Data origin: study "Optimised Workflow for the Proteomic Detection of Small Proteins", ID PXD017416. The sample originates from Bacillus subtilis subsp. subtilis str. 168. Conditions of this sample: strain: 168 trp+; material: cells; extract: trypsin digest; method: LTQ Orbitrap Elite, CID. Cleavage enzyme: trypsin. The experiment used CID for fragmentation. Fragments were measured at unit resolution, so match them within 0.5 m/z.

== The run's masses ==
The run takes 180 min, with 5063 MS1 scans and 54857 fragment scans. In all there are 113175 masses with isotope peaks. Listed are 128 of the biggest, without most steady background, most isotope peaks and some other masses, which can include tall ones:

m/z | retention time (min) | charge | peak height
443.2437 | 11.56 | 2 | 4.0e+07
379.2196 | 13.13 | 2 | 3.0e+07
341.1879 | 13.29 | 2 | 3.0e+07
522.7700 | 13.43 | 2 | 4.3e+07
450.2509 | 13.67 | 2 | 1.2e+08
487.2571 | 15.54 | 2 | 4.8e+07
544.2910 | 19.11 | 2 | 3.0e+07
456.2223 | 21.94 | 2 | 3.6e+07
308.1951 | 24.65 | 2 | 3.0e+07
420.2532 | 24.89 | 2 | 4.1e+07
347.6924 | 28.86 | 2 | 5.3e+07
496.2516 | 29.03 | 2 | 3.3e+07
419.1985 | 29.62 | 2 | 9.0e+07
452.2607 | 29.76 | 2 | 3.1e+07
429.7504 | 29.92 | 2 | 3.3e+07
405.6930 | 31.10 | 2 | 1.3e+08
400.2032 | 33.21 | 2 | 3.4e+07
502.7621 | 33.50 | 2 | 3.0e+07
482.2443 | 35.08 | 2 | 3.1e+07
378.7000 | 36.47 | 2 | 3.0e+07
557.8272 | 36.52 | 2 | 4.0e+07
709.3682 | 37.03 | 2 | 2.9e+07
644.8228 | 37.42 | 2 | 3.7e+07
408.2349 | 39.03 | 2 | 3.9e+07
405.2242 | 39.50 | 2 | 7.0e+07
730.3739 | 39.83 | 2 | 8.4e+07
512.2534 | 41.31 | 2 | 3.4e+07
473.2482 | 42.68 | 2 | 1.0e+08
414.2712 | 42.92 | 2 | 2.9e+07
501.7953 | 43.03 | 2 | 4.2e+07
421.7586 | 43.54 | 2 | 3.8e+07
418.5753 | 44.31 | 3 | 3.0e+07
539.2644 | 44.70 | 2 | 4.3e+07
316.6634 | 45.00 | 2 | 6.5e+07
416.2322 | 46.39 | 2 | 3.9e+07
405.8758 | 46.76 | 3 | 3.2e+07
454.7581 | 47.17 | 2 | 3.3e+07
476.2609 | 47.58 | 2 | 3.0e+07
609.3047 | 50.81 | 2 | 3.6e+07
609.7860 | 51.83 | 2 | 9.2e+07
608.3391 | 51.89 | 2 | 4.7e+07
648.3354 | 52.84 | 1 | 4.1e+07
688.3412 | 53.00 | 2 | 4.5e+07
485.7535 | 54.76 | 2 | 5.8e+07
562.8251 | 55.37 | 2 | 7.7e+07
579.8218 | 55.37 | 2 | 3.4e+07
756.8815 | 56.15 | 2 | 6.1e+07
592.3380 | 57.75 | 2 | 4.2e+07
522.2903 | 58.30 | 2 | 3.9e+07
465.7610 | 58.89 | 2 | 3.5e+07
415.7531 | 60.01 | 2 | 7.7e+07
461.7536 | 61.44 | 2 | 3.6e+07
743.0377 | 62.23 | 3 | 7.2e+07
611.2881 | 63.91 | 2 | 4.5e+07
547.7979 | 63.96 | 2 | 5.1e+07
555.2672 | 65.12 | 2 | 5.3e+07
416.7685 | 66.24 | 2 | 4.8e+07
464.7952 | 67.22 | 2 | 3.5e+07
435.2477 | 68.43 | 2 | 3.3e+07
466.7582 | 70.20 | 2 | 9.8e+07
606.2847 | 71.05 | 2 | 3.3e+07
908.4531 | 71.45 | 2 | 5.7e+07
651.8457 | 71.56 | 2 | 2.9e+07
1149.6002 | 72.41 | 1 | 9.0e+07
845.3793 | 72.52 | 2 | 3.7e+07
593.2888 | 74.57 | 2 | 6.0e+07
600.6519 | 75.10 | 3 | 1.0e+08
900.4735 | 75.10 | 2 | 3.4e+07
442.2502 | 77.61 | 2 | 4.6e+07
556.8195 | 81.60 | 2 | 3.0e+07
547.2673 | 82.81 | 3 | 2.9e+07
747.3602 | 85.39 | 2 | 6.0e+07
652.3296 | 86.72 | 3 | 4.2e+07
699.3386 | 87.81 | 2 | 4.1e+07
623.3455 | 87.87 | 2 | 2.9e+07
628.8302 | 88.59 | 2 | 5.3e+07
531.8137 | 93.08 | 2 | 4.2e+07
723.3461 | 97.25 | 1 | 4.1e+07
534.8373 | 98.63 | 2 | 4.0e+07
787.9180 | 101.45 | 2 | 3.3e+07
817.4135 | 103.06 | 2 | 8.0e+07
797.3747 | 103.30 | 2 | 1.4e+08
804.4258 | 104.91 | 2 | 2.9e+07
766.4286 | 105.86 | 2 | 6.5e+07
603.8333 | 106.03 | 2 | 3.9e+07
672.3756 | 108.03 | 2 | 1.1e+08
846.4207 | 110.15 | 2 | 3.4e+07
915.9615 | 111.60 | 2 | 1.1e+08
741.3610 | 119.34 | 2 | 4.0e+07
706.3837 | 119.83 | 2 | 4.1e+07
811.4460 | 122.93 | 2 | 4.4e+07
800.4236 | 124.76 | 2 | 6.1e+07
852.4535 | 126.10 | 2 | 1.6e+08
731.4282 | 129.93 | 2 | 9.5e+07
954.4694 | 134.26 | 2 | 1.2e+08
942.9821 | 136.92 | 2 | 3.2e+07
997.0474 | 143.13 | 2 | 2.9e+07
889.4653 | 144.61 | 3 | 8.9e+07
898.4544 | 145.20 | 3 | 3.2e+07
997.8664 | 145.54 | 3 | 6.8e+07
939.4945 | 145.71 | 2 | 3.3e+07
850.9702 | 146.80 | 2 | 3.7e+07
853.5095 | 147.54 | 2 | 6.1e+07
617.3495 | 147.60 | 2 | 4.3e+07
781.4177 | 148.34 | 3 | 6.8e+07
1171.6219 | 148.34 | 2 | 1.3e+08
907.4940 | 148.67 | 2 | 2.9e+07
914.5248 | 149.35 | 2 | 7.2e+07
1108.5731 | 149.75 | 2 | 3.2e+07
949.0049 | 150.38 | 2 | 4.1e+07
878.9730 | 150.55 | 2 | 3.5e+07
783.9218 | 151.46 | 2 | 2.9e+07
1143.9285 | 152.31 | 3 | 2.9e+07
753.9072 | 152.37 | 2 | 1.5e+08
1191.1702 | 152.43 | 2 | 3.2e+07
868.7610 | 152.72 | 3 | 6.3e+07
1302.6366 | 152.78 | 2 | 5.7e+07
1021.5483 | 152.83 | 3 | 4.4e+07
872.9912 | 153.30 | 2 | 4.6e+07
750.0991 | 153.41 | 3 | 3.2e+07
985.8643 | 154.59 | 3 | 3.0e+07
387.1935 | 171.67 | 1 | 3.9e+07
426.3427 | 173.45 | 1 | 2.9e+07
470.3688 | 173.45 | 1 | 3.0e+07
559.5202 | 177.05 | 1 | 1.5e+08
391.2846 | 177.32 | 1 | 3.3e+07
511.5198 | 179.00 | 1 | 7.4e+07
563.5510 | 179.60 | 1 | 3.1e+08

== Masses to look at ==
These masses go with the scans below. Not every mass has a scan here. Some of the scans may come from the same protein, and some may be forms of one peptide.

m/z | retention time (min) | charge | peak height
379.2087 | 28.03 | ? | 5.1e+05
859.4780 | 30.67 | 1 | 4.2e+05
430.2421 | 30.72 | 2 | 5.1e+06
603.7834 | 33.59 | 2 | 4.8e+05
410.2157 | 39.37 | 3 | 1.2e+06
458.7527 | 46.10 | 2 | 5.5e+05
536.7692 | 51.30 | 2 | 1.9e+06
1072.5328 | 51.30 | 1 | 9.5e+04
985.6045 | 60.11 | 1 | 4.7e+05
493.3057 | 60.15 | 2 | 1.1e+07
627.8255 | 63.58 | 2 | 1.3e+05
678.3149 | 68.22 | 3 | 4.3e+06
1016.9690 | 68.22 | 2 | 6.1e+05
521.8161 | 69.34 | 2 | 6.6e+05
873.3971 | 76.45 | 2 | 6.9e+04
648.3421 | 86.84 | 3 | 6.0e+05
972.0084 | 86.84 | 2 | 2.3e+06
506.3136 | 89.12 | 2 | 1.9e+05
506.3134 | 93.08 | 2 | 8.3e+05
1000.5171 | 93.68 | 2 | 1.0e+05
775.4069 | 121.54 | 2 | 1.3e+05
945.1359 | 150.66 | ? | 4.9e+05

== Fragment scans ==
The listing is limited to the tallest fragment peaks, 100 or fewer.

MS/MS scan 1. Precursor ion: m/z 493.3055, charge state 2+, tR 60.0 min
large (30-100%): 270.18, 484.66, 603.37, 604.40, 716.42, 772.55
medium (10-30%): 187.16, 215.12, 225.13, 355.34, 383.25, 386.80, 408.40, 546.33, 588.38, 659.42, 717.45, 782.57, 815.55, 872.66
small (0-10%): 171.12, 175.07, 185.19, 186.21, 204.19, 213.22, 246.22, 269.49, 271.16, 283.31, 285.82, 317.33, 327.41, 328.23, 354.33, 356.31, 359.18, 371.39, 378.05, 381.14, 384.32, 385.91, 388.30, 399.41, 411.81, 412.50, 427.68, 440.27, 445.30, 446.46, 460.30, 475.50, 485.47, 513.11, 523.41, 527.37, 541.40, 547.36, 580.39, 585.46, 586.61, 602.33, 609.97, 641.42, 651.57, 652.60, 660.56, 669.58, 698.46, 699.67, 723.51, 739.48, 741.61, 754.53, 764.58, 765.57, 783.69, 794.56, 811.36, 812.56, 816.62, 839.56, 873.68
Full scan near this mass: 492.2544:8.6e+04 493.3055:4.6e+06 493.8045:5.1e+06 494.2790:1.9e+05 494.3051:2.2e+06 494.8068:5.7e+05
Candidate: IGVIGTGAIGK
Confidence: very strong, 99%
Protein: Inositol 2-dehydrogenase/D-chiro-inositol 3-dehydrogenase (iolG, P26935)
Fragment matches: 204.19 [y2], 317.33 [y3], 388.30 [y4], 445.30 [y5], 546.33 [y6], 603.37 [y7], 716.42 [y8], 815.55 [y9], 408.40 [y9++], 872.66 [y10], 171.12 [b2], 270.18 [b3], 383.25 [b4], 440.27 [b5], 541.40 [b6], 782.57 [b9], 186.21 [y2-H2O], 187.16 [y2-NH3], 585.46 [y7-H2O], 698.46 [y8-H2O], 523.41 [b6-H2O], 580.39 [b7-H2O], 764.58 [b9-H2O], 355.34 [a4], 484.66 [prec-H2O++], 384.32 [b4 M+1], 446.46 [y5 M+1], 547.36 [y6 M+1], 586.61 [y7-H2O M+1], 604.40 [y7 M+1], 717.45 [y8 M+1], 765.57 [b9-H2O M+1], 783.69 [b9 M+1], 816.62 [y9 M+1], 873.68 [y10 M+1]

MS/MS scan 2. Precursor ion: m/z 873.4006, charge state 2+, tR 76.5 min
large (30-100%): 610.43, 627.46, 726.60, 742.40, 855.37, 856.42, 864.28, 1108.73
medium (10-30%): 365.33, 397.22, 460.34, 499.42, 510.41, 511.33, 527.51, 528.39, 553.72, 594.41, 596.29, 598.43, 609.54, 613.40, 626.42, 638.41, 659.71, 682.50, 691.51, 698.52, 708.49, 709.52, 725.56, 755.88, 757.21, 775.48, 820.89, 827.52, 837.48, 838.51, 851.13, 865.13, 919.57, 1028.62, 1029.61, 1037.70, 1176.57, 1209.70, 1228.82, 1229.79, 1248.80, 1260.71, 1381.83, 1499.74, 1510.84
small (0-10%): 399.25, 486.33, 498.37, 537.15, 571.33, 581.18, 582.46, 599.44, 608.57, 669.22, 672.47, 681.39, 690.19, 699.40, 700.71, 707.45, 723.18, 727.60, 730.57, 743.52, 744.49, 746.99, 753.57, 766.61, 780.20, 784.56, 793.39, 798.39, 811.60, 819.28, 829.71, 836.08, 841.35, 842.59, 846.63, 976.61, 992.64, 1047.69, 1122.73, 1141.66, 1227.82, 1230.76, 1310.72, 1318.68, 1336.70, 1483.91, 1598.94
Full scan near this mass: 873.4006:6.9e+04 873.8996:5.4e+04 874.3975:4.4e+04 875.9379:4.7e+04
Candidate: YVFC(cam)EKPLATTAEGC(cam)
Confidence: very strong, 99%
Protein: Inositol 2-dehydrogenase/D-chiro-inositol 3-dehydrogenase (iolG, P26935)
Fragment matches: 365.33 [y3], 638.41 [y6], 709.52 [y7], 919.57 [y9], 1047.69 [y10], 1176.57 [y11], 1336.70 [y12], 1483.91 [y13], 742.40 [y13++], 699.40 [b5], 827.52 [b6], 1037.70 [b8], 1108.73 [b9], 1209.70 [b10], 1310.72 [b11], 1381.83 [b12], 1510.84 [b13], 1318.68 [y12-H2O], 681.39 [b5-H2O], 864.28 [prec-H2O++]

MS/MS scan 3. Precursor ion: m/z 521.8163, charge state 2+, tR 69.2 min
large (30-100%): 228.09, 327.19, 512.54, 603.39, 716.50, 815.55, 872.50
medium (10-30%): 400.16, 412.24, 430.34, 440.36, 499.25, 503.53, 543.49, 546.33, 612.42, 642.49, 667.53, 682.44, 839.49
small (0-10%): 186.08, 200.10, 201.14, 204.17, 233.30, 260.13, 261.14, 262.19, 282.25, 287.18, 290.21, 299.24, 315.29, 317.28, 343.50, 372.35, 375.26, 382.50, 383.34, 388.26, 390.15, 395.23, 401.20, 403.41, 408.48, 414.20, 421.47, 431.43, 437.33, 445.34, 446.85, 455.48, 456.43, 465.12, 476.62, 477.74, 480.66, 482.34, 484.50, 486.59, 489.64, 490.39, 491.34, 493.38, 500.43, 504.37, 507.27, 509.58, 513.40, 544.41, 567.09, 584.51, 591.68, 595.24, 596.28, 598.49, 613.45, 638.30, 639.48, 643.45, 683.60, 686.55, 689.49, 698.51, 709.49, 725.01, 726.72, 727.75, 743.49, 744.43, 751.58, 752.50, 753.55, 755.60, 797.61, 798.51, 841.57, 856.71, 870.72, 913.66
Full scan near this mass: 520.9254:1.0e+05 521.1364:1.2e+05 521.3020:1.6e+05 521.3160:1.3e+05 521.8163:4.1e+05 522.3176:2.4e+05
Relative to scan 1, this peptide measures about 57.02 Da heavier. The peaks in common include that scan's y3, y4, y5, y6, y7, y8, y9 and y10. Moved by the same mass: scan 1's b2 to 228.09, b3 to 327.19, b4 to 440.36, b9 to 839.49.
Candidate: (cam)-IGVIGTGAIGK
Confidence: moderate, 65%
Protein: Inositol 2-dehydrogenase/D-chiro-inositol 3-dehydrogenase (iolG, P26935), if the peptide is right
Fragment matches: 204.17 [y2], 317.28 [y3], 388.26 [y4], 445.34 [y5], 546.33 [y6], 603.39 [y7], 716.50 [y8], 815.55 [y9], 872.50 [y10], 228.09 [b2], 327.19 [b3], 440.36 [b4], 839.49 [b9], 186.08 [y2-H2O], 798.51 [y9-NH3], 200.10 [a2], 412.24 [a4], 512.54 [prec-H2O++]

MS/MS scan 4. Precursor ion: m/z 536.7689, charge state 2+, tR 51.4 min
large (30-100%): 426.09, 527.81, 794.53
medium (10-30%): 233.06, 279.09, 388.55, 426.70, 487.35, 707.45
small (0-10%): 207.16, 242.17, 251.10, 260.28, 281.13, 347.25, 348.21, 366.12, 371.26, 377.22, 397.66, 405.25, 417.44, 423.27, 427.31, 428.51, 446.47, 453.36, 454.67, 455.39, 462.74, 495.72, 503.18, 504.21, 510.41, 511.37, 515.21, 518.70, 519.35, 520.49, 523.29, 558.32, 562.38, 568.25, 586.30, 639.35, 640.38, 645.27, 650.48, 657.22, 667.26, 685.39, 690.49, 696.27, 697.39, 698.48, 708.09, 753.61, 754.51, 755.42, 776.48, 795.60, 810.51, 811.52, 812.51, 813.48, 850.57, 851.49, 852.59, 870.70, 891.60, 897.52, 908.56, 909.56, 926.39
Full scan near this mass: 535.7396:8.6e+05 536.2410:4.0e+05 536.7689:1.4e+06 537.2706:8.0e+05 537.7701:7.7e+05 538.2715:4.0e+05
Candidate: YDSGYVQLK
Confidence: very strong, 99%
Protein: Inositol 2-dehydrogenase/D-chiro-inositol 3-dehydrogenase (iolG, P26935)
Fragment matches: 260.28 [y2], 487.35 [y4], 650.48 [y5], 707.45 [y6], 794.53 [y7], 455.39 [y8++], 279.09 [b2], 366.12 [b3], 423.27 [b4], 586.30 [b5], 813.48 [b7], 926.39 [b8], 776.48 [y7-H2O], 891.60 [y8-H2O], 405.25 [b4-H2O], 568.25 [b5-H2O], 667.26 [b6-H2O], 908.56 [b8-H2O], 251.10 [a2], 527.81 [prec-H2O++], 795.60 [y7 M+1]

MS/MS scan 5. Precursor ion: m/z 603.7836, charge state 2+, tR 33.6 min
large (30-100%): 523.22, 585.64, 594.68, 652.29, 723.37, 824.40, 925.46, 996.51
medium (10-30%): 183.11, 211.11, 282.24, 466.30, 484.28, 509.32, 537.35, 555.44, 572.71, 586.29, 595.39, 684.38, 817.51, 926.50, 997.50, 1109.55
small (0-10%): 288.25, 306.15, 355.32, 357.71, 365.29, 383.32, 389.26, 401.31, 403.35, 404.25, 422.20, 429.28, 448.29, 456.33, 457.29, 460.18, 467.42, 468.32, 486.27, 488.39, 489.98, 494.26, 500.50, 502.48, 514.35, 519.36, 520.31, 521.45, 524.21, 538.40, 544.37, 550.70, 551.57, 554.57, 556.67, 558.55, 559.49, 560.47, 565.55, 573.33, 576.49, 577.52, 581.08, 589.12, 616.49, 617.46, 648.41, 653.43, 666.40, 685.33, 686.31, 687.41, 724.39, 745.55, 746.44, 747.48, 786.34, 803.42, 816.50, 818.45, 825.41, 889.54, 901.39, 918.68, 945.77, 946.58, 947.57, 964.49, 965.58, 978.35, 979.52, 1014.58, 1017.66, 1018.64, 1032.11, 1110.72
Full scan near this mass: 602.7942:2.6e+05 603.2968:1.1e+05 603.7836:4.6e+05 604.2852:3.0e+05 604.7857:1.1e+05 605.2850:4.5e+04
Candidate: PLATTAEGC(cam)MR
Confidence: very strong, 99%
Protein: Inositol 2-dehydrogenase/D-chiro-inositol 3-dehydrogenase (iolG, P26935)
Fragment matches: 306.15 [y2], 523.22 [y4], 652.29 [y5], 723.37 [y6], 824.40 [y7], 925.46 [y8], 996.51 [y9], 1109.55 [y10], 211.11 [b2], 282.24 [b3], 383.32 [b4], 484.28 [b5], 684.38 [b7], 901.39 [b9], 288.25 [y2-H2O], 365.29 [b4-H2O], 537.35 [b6-H2O], 666.40 [b7-H2O], 1014.58 [b10-H2O], 183.11 [a2], 355.32 [a4], 466.30 [y3 or b5-H2O], 555.44 [b6 or y10++], 594.68 [prec-H2O++], 524.21 [y4 M+1], 538.40 [b6-H2O M+1], 653.43 [y5 M+1], 685.33 [b7 M+1], 724.39 [y6 M+1], 825.41 [y7 M+1], 926.50 [y8 M+1], 997.50 [y9 M+1], 1110.72 [y10 M+1]

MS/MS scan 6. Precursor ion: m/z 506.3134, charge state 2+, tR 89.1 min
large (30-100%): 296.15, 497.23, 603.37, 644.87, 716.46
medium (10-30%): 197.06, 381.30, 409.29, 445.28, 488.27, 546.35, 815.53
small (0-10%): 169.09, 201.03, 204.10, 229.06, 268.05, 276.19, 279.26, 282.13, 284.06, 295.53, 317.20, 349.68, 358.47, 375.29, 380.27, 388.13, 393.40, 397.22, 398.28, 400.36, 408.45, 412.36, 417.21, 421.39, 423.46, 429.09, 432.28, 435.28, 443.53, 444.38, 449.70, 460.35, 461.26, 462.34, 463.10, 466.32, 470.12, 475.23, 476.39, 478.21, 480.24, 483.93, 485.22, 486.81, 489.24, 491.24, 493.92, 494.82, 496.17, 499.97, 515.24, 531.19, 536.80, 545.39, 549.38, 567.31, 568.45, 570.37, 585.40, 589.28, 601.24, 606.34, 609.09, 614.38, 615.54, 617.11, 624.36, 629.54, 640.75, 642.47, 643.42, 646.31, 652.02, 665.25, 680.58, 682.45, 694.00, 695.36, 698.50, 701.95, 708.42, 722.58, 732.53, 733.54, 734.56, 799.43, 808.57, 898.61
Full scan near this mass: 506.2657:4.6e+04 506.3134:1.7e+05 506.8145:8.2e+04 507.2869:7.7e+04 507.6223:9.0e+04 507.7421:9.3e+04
Candidate: unassigned

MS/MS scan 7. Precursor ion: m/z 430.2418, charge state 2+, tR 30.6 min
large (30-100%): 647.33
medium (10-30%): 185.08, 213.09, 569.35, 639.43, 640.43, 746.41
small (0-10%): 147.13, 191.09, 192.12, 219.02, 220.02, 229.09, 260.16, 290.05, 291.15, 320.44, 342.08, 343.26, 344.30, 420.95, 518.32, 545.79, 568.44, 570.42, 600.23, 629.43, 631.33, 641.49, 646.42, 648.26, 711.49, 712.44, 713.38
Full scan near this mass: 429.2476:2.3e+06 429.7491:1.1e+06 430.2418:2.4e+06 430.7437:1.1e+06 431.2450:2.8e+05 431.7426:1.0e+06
Candidate: IVEEEIK
Confidence: very strong, 98%
Protein: Inositol 2-dehydrogenase/D-chiro-inositol 3-dehydrogenase (iolG, P26935)
Fragment matches: 147.13 [y1], 260.16 [y2], 518.32 [y4], 647.33 [y5], 746.41 [y6], 213.09 [b2], 342.08 [b3], 600.23 [b5], 713.38 [b6], 629.43 [y5-H2O], 185.08 [a2], 420.95 [prec-H2O++], 648.26 [y5 M+1]

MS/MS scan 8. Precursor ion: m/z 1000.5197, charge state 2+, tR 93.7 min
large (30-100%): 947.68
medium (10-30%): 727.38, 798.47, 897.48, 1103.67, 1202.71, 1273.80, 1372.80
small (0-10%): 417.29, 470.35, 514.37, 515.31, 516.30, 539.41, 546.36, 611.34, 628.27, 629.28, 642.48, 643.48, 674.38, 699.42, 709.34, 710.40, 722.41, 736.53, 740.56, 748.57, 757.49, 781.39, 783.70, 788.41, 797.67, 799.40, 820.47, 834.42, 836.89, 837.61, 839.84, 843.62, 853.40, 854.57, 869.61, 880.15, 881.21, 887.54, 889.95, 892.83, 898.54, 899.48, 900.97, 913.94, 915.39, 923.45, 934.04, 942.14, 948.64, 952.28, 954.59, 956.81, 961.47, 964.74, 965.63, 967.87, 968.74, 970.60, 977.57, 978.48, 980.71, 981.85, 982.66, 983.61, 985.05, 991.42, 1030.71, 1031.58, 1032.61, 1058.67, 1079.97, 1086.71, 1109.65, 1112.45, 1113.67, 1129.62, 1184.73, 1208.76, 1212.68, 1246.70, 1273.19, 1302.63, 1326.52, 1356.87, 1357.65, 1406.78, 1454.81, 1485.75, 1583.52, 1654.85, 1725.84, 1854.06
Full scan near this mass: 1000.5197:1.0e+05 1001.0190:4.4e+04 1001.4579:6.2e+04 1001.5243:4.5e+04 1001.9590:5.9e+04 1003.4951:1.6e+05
Candidate: (cam)-LSGAEIVAVTDVNQEAAQK
Confidence: strong, 85%
Protein: Inositol 2-dehydrogenase/D-chiro-inositol 3-dehydrogenase (iolG, P26935)
Fragment matches: 546.36 [y5], 788.41 [y7], 887.54 [y8], 1103.67 [y10], 1202.71 [y11], 1273.80 [y12], 1372.80 [y13], 1485.75 [y14], 515.31 [b5], 628.27 [b6], 727.38 [b7], 798.47 [b8], 897.48 [b9], 1113.67 [b11], 1212.68 [b12], 1454.81 [b14], 1654.85 [b16], 1854.06 [b18], 611.34 [b6-NH3], 709.34 [b7-H2O], 710.40 [b7-NH3], 970.60 [a10], 516.30 [b5 M+1], 629.28 [b6 M+1], 799.40 [b8 M+1], 898.54 [b9 M+1]

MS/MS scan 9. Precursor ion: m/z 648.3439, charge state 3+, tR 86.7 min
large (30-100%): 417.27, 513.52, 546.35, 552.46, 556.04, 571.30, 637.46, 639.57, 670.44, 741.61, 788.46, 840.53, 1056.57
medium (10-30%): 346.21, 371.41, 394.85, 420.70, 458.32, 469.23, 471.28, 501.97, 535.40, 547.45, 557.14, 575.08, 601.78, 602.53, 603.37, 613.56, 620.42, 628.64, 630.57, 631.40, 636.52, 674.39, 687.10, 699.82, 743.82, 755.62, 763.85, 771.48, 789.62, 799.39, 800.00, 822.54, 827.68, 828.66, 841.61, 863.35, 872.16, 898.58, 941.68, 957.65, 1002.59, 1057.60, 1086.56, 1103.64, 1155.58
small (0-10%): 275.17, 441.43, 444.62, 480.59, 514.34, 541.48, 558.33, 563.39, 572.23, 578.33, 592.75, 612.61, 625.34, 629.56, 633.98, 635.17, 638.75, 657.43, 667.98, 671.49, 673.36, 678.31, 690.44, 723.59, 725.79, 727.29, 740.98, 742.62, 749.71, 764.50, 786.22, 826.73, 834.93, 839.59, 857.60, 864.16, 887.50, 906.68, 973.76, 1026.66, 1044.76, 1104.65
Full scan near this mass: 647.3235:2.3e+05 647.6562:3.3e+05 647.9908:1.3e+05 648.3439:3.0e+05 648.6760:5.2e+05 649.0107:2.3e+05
Relative to scan 8, this peptide measures about 57.01 Da lighter. The peaks in common include scan 8's y5, y7, y8 and y10. Shifted by that mass: that scan's b5 to 458.32, b6 to 571.30, b7 to 670.44, b9 to 840.53, b11 to 1056.57.
Candidate: LSGAEIVAVTDVNQEAAQK
Confidence: very strong, 99%
Protein: Inositol 2-dehydrogenase/D-chiro-inositol 3-dehydrogenase (iolG, P26935)
Fragment matches: 275.17 [y2], 346.21 [y3], 417.27 [y4], 546.35 [y5], 674.39 [y6], 788.46 [y7], 394.85 [y7++], 887.50 [y8], 1002.59 [y9], 501.97 [y9++], 1103.64 [y10], 552.46 [y10++], 601.78 [y11++], 637.46 [y12++], 687.10 [y13++], 872.16 [y17++], 458.32 [b5], 571.30 [b6], 670.44 [b7], 840.53 [b9], 420.70 [b9++], 471.28 [b10++], 1056.57 [b11], 1155.58 [b12], 578.33 [b12++], 763.85 [b15++], 657.43 [y6-NH3], 822.54 [b9-H2O], 690.44 [b14-H2O++], 547.45 [y5 M+1], 572.23 [b6 M+1], 671.49 [b7 M+1], 789.62 [y7 M+1], 841.61 [b9 M+1], 1057.60 [b11 M+1], 1104.65 [y10 M+1]

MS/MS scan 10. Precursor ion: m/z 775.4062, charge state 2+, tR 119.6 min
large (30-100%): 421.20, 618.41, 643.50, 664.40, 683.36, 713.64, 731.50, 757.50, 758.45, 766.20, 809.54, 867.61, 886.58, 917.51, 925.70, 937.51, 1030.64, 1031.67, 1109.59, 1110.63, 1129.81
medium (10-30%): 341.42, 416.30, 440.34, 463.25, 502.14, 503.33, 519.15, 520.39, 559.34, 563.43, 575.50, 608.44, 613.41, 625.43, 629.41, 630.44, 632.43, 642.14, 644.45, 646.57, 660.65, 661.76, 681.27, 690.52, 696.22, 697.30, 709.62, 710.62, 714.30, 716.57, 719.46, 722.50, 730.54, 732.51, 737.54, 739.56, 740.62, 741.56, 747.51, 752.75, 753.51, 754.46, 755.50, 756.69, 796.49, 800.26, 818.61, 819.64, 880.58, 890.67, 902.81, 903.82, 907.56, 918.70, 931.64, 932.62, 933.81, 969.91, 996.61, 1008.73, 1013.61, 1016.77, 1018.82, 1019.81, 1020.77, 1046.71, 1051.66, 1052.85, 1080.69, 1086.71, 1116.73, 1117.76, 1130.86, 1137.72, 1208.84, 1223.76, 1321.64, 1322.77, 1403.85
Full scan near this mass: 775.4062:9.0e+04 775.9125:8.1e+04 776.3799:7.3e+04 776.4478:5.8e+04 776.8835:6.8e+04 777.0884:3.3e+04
Candidate: GGIVINAEIYVNC(cam)K
Confidence: very strong, 99%
Protein: Inositol 2-dehydrogenase/D-chiro-inositol 3-dehydrogenase (iolG, P26935)
Fragment matches: 421.20 [y3], 520.39 [y4], 683.36 [y5], 796.49 [y6], 925.70 [y7], 996.61 [y8], 1110.63 [y9], 1223.76 [y10], 440.34 [b5], 625.43 [b7], 754.46 [b8], 867.61 [b9], 1030.64 [b10], 1129.81 [b11], 1403.85 [b13], 608.44 [b7-NH3], 737.54 [b8-NH3], 1013.61 [b10-NH3], 766.20 [prec-H2O++], 1031.67 [b10 M+1], 1130.86 [b11 M+1]

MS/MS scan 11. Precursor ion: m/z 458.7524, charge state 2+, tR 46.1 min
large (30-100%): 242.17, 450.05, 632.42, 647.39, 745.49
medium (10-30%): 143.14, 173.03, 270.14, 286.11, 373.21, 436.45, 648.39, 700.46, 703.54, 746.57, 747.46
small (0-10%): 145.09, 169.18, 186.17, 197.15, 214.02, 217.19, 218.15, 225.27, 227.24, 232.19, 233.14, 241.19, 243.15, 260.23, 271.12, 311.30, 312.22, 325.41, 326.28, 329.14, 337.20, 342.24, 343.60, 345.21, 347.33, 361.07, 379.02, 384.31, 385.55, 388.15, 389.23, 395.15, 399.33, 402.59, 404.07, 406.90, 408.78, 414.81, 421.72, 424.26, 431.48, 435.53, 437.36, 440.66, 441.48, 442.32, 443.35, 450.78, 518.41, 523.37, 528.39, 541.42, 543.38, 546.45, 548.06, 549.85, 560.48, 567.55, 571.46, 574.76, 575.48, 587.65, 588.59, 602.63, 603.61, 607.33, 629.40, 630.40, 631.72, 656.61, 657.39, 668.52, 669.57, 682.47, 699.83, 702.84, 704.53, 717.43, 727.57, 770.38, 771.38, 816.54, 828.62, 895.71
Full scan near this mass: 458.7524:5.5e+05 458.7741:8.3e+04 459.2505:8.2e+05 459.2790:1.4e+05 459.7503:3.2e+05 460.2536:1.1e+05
Against scan 7, the neutral mass is about 57.02 Da heavier. The peaks in common include that scan's y2, y4 and y5. Moved by the same mass: that scan's b2 to 270.14, b3 to 399.33, b5 to 657.39.
Candidate: (cam)-IVEEEIK
Confidence: strong, 85%
Protein: Inositol 2-dehydrogenase/D-chiro-inositol 3-dehydrogenase (iolG, P26935)
Fragment matches: 260.23 [y2], 518.41 [y4], 647.39 [y5], 270.14 [b2], 399.33 [b3], 528.39 [b4], 657.39 [b5], 143.14 [a1], 242.17 [a2], 450.05 [prec-H2O++], 648.39 [y5 M+1]

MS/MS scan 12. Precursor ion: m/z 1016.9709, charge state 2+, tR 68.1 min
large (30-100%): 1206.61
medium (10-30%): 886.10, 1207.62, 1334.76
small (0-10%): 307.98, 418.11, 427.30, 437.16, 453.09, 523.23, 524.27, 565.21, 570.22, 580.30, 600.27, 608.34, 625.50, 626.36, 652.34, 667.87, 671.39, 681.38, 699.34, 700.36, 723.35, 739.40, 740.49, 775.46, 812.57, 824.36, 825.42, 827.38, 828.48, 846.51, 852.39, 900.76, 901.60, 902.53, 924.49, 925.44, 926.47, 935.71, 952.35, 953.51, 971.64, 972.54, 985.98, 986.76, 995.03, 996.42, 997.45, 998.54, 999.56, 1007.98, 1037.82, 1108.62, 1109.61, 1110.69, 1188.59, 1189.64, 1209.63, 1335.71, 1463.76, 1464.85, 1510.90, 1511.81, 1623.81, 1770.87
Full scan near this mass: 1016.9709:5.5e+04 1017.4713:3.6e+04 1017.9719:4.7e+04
Relative to scan 2, the neutral mass is about 287.14 Da heavier. The peaks in common include scan 2's b5, b6, b9, b10 and b13. Shifted by that mass: that scan's y3 to 652.34 (y5 here), y6 to 925.44 (y8 here), y7 to 996.42 (y9 here), y9 to 1206.61 (y11 here), y10 to 1334.76 (y12 here).
Candidate: YVFC(cam)EKPLATTAEGC(cam)MR
Confidence: very strong, 99%
Protein: Inositol 2-dehydrogenase/D-chiro-inositol 3-dehydrogenase (iolG, P26935)
Fragment matches: 523.23 [y4], 652.34 [y5], 723.35 [y6], 824.36 [y7], 925.44 [y8], 996.42 [y9], 1109.61 [y10], 1206.61 [y11], 1334.76 [y12], 667.87 [y12++], 1463.76 [y13], 1623.81 [y14], 812.57 [y14++], 886.10 [y15++], 699.34 [b5], 827.38 [b6], 1108.62 [b9], 1209.63 [b10], 1510.90 [b13], 1188.59 [y11-H2O], 1189.64 [y11-NH3], 1007.98 [prec-H2O++], 524.27 [y4 M+1], 700.36 [b5 M+1], 825.42 [y7 M+1], 828.48 [b6 M+1], 926.47 [y8 M+1], 997.45 [y9 M+1], 1110.69 [y10 M+1], 1207.62 [y11 M+1], 1335.71 [y12 M+1], 1464.85 [y13 M+1], 1511.81 [b13 M+1]

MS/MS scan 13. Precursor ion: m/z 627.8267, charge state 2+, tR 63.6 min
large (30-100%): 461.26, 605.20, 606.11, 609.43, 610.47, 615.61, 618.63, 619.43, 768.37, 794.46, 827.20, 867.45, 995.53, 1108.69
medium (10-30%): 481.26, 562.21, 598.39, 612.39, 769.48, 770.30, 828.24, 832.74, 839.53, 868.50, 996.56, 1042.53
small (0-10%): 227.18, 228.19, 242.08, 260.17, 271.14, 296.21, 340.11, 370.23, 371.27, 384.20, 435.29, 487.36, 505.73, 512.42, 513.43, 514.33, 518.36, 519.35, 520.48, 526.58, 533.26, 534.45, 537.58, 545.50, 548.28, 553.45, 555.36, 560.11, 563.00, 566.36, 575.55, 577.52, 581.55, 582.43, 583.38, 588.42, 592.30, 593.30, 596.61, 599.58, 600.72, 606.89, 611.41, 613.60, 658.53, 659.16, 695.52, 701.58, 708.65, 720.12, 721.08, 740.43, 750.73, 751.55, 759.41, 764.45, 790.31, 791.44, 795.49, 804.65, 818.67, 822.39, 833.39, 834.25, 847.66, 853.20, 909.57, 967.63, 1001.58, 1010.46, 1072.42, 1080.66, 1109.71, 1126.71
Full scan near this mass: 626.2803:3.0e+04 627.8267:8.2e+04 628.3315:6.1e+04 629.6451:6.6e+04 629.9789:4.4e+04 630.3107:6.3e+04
Compared with scan 4, this peptide measures about 182.12 Da heavier. Shared peaks include scan 4's y2, y4 and y7. Moved by the same mass: scan 4's b2 to 461.26 (b3 here), b3 to 548.28 (b4 here), b4 to 605.20 (b5 here), b5 to 768.37 (b6 here), b7 to 995.53 (b8 here).
Candidate: (+26)-RYDSGYVQLK
Confidence: moderate, 70%
Protein: Inositol 2-dehydrogenase/D-chiro-inositol 3-dehydrogenase (iolG, P26935), if the peptide is right
Fragment matches: 260.17 [y2], 487.36 [y4], 794.46 [y7], 909.57 [y8], 461.26 [b3], 548.28 [b4], 605.20 [b5], 768.37 [b6], 867.45 [b7], 995.53 [b8], 1108.69 [b9], 618.63 [prec-H2O++], 769.48 [b6 M+1], 795.49 [y7 M+1], 868.50 [b7 M+1], 996.56 [b8 M+1], 1109.71 [b9 M+1]

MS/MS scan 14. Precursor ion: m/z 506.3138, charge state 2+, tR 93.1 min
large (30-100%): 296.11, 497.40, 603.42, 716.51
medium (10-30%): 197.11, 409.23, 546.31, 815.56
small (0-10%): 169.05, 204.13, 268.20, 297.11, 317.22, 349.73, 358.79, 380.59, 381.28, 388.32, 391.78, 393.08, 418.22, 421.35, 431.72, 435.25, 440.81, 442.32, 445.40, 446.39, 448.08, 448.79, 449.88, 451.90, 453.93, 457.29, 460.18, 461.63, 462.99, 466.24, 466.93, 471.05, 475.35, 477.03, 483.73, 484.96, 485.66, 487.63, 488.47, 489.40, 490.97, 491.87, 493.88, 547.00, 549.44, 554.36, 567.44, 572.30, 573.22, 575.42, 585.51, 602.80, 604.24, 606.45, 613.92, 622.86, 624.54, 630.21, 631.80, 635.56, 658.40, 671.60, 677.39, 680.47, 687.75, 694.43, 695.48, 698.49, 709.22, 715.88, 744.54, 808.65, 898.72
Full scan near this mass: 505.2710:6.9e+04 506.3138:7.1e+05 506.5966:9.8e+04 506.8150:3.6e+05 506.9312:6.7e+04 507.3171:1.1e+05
Candidate: not identified

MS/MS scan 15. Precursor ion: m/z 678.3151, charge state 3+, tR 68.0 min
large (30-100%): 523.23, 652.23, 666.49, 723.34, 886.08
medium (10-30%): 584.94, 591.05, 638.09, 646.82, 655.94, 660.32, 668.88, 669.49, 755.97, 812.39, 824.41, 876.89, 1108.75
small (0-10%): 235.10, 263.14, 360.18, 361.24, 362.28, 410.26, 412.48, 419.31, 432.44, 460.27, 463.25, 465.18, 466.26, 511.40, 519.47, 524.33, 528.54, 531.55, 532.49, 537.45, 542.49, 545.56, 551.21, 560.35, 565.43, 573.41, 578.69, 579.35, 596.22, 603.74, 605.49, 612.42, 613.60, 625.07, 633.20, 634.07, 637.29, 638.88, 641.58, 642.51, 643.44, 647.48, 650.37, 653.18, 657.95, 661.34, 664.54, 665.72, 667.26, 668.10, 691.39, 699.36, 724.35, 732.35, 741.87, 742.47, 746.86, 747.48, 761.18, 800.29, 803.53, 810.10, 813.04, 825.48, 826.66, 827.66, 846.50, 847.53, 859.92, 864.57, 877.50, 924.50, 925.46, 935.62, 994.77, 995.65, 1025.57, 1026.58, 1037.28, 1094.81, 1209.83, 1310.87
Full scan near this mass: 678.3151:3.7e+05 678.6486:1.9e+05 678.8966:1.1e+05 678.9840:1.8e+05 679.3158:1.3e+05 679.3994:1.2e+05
The same neutral mass as scan 12, in a different charge state and at about the same time. Recurring here: scan 12's y4, y5, y6, y7, y8, y12++, y14++ and y15++.
Candidate: YVFC(cam)EKPLATTAEGC(cam)MR
Confidence: very strong, 99%
Protein: Inositol 2-dehydrogenase/D-chiro-inositol 3-dehydrogenase (iolG, P26935)
Fragment matches: 466.26 [y3], 523.23 [y4], 652.23 [y5], 723.34 [y6], 824.41 [y7], 925.46 [y8], 668.10 [y12++], 732.35 [y13++], 812.39 [y14++], 886.08 [y15++], 591.05 [y15+++], 935.62 [y16++], 263.14 [b2], 410.26 [b3], 699.36 [b5], 924.50 [b7], 605.49 [b10++], 655.94 [b11++], 691.39 [b12++], 755.97 [b13++], 864.57 [b15++], 876.89 [y15-H2O++], 646.82 [b11-H2O++], 235.10 [a2], 524.33 [y4 M+1], 653.18 [y5 M+1], 724.35 [y6 M+1], 825.48 [y7 M+1]

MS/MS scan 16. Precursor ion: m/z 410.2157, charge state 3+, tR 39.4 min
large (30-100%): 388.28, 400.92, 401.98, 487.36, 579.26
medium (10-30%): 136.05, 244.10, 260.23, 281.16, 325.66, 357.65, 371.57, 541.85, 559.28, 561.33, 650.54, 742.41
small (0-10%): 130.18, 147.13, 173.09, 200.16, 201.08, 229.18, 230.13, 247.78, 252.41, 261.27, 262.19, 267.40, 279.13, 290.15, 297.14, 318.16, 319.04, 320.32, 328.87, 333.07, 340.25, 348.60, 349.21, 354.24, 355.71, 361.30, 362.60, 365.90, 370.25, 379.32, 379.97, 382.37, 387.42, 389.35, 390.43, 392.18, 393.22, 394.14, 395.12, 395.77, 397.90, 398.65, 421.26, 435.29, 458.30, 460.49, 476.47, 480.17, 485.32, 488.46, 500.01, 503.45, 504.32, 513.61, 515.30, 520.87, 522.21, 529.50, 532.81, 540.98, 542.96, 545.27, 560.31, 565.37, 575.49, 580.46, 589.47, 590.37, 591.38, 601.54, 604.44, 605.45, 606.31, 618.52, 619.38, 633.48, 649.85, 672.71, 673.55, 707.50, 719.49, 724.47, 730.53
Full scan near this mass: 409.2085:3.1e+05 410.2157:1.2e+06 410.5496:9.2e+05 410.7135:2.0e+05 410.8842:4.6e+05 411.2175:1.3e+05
Relative to scan 4, this peptide measures about 156.10 Da heavier. The peaks in common include that scan's y2, y4, y5 and y6. Shifted by that mass: scan 4's b2 to 435.29 (b3 here), b3 to 522.21 (b4 here), b4 to 579.26 (b5 here), b5 to 742.41 (b6 here).
Candidate: RYDSGYVQLK
Confidence: very strong, 99%
Protein: Inositol 2-dehydrogenase/D-chiro-inositol 3-dehydrogenase (iolG, P26935)
Fragment matches: 147.13 [y1], 260.23 [y2], 388.28 [y3], 487.36 [y4], 244.10 [y4++], 650.54 [y5], 325.66 [y5++], 707.50 [y6], 435.29 [b3], 522.21 [b4], 579.26 [b5], 742.41 [b6], 371.57 [b6++], 541.85 [b9++], 561.33 [b5-H2O], 281.16 [b5-H2O++], 362.60 [b6-H2O++], 136.05 [imm. Y], 389.35 [y3 M+1], 488.46 [y4 M+1], 580.46 [b5 M+1]

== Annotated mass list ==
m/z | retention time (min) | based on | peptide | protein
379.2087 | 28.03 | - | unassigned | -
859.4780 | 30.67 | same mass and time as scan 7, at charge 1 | IVEEEIK | iolG
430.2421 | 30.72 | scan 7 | IVEEEIK | iolG
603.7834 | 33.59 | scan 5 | PLATTAEGC(cam)MR | iolG
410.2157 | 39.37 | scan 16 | RYDSGYVQLK | iolG
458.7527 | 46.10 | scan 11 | (cam)-IVEEEIK | iolG
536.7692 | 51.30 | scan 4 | YDSGYVQLK | iolG
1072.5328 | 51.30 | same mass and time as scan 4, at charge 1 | YDSGYVQLK | iolG
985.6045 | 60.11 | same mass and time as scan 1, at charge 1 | IGVIGTGAIGK | iolG
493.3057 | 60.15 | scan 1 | IGVIGTGAIGK | iolG
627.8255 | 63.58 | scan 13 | (+26)-RYDSGYVQLK (uncertain) | iolG, if the peptide is right
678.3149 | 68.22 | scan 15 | YVFC(cam)EKPLATTAEGC(cam)MR | iolG
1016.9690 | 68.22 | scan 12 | YVFC(cam)EKPLATTAEGC(cam)MR | iolG
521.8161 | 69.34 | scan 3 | (cam)-IGVIGTGAIGK (uncertain) | iolG, if the peptide is right
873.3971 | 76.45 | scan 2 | YVFC(cam)EKPLATTAEGC(cam) | iolG
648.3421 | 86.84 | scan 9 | LSGAEIVAVTDVNQEAAQK | iolG
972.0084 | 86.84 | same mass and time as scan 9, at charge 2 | LSGAEIVAVTDVNQEAAQK | iolG
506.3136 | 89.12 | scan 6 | unassigned | -
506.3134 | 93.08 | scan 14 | unassigned | -
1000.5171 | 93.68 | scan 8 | (cam)-LSGAEIVAVTDVNQEAAQK | iolG
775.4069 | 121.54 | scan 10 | GGIVINAEIYVNC(cam)K | iolG
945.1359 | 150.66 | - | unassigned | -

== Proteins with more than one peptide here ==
- Scans 1, 2, 4, 5, 7, 8, 9, 10, 11, 12, 15 and 16: 9 peptides of Inositol 2-dehydrogenase/D-chiro-inositol 3-dehydrogenase (iolG, P26935). These scans cover residues 5-15, 25-43, 92-115, 128-137 and 219-232 of its 344 residues. Scans 3 and 13 may belong here too.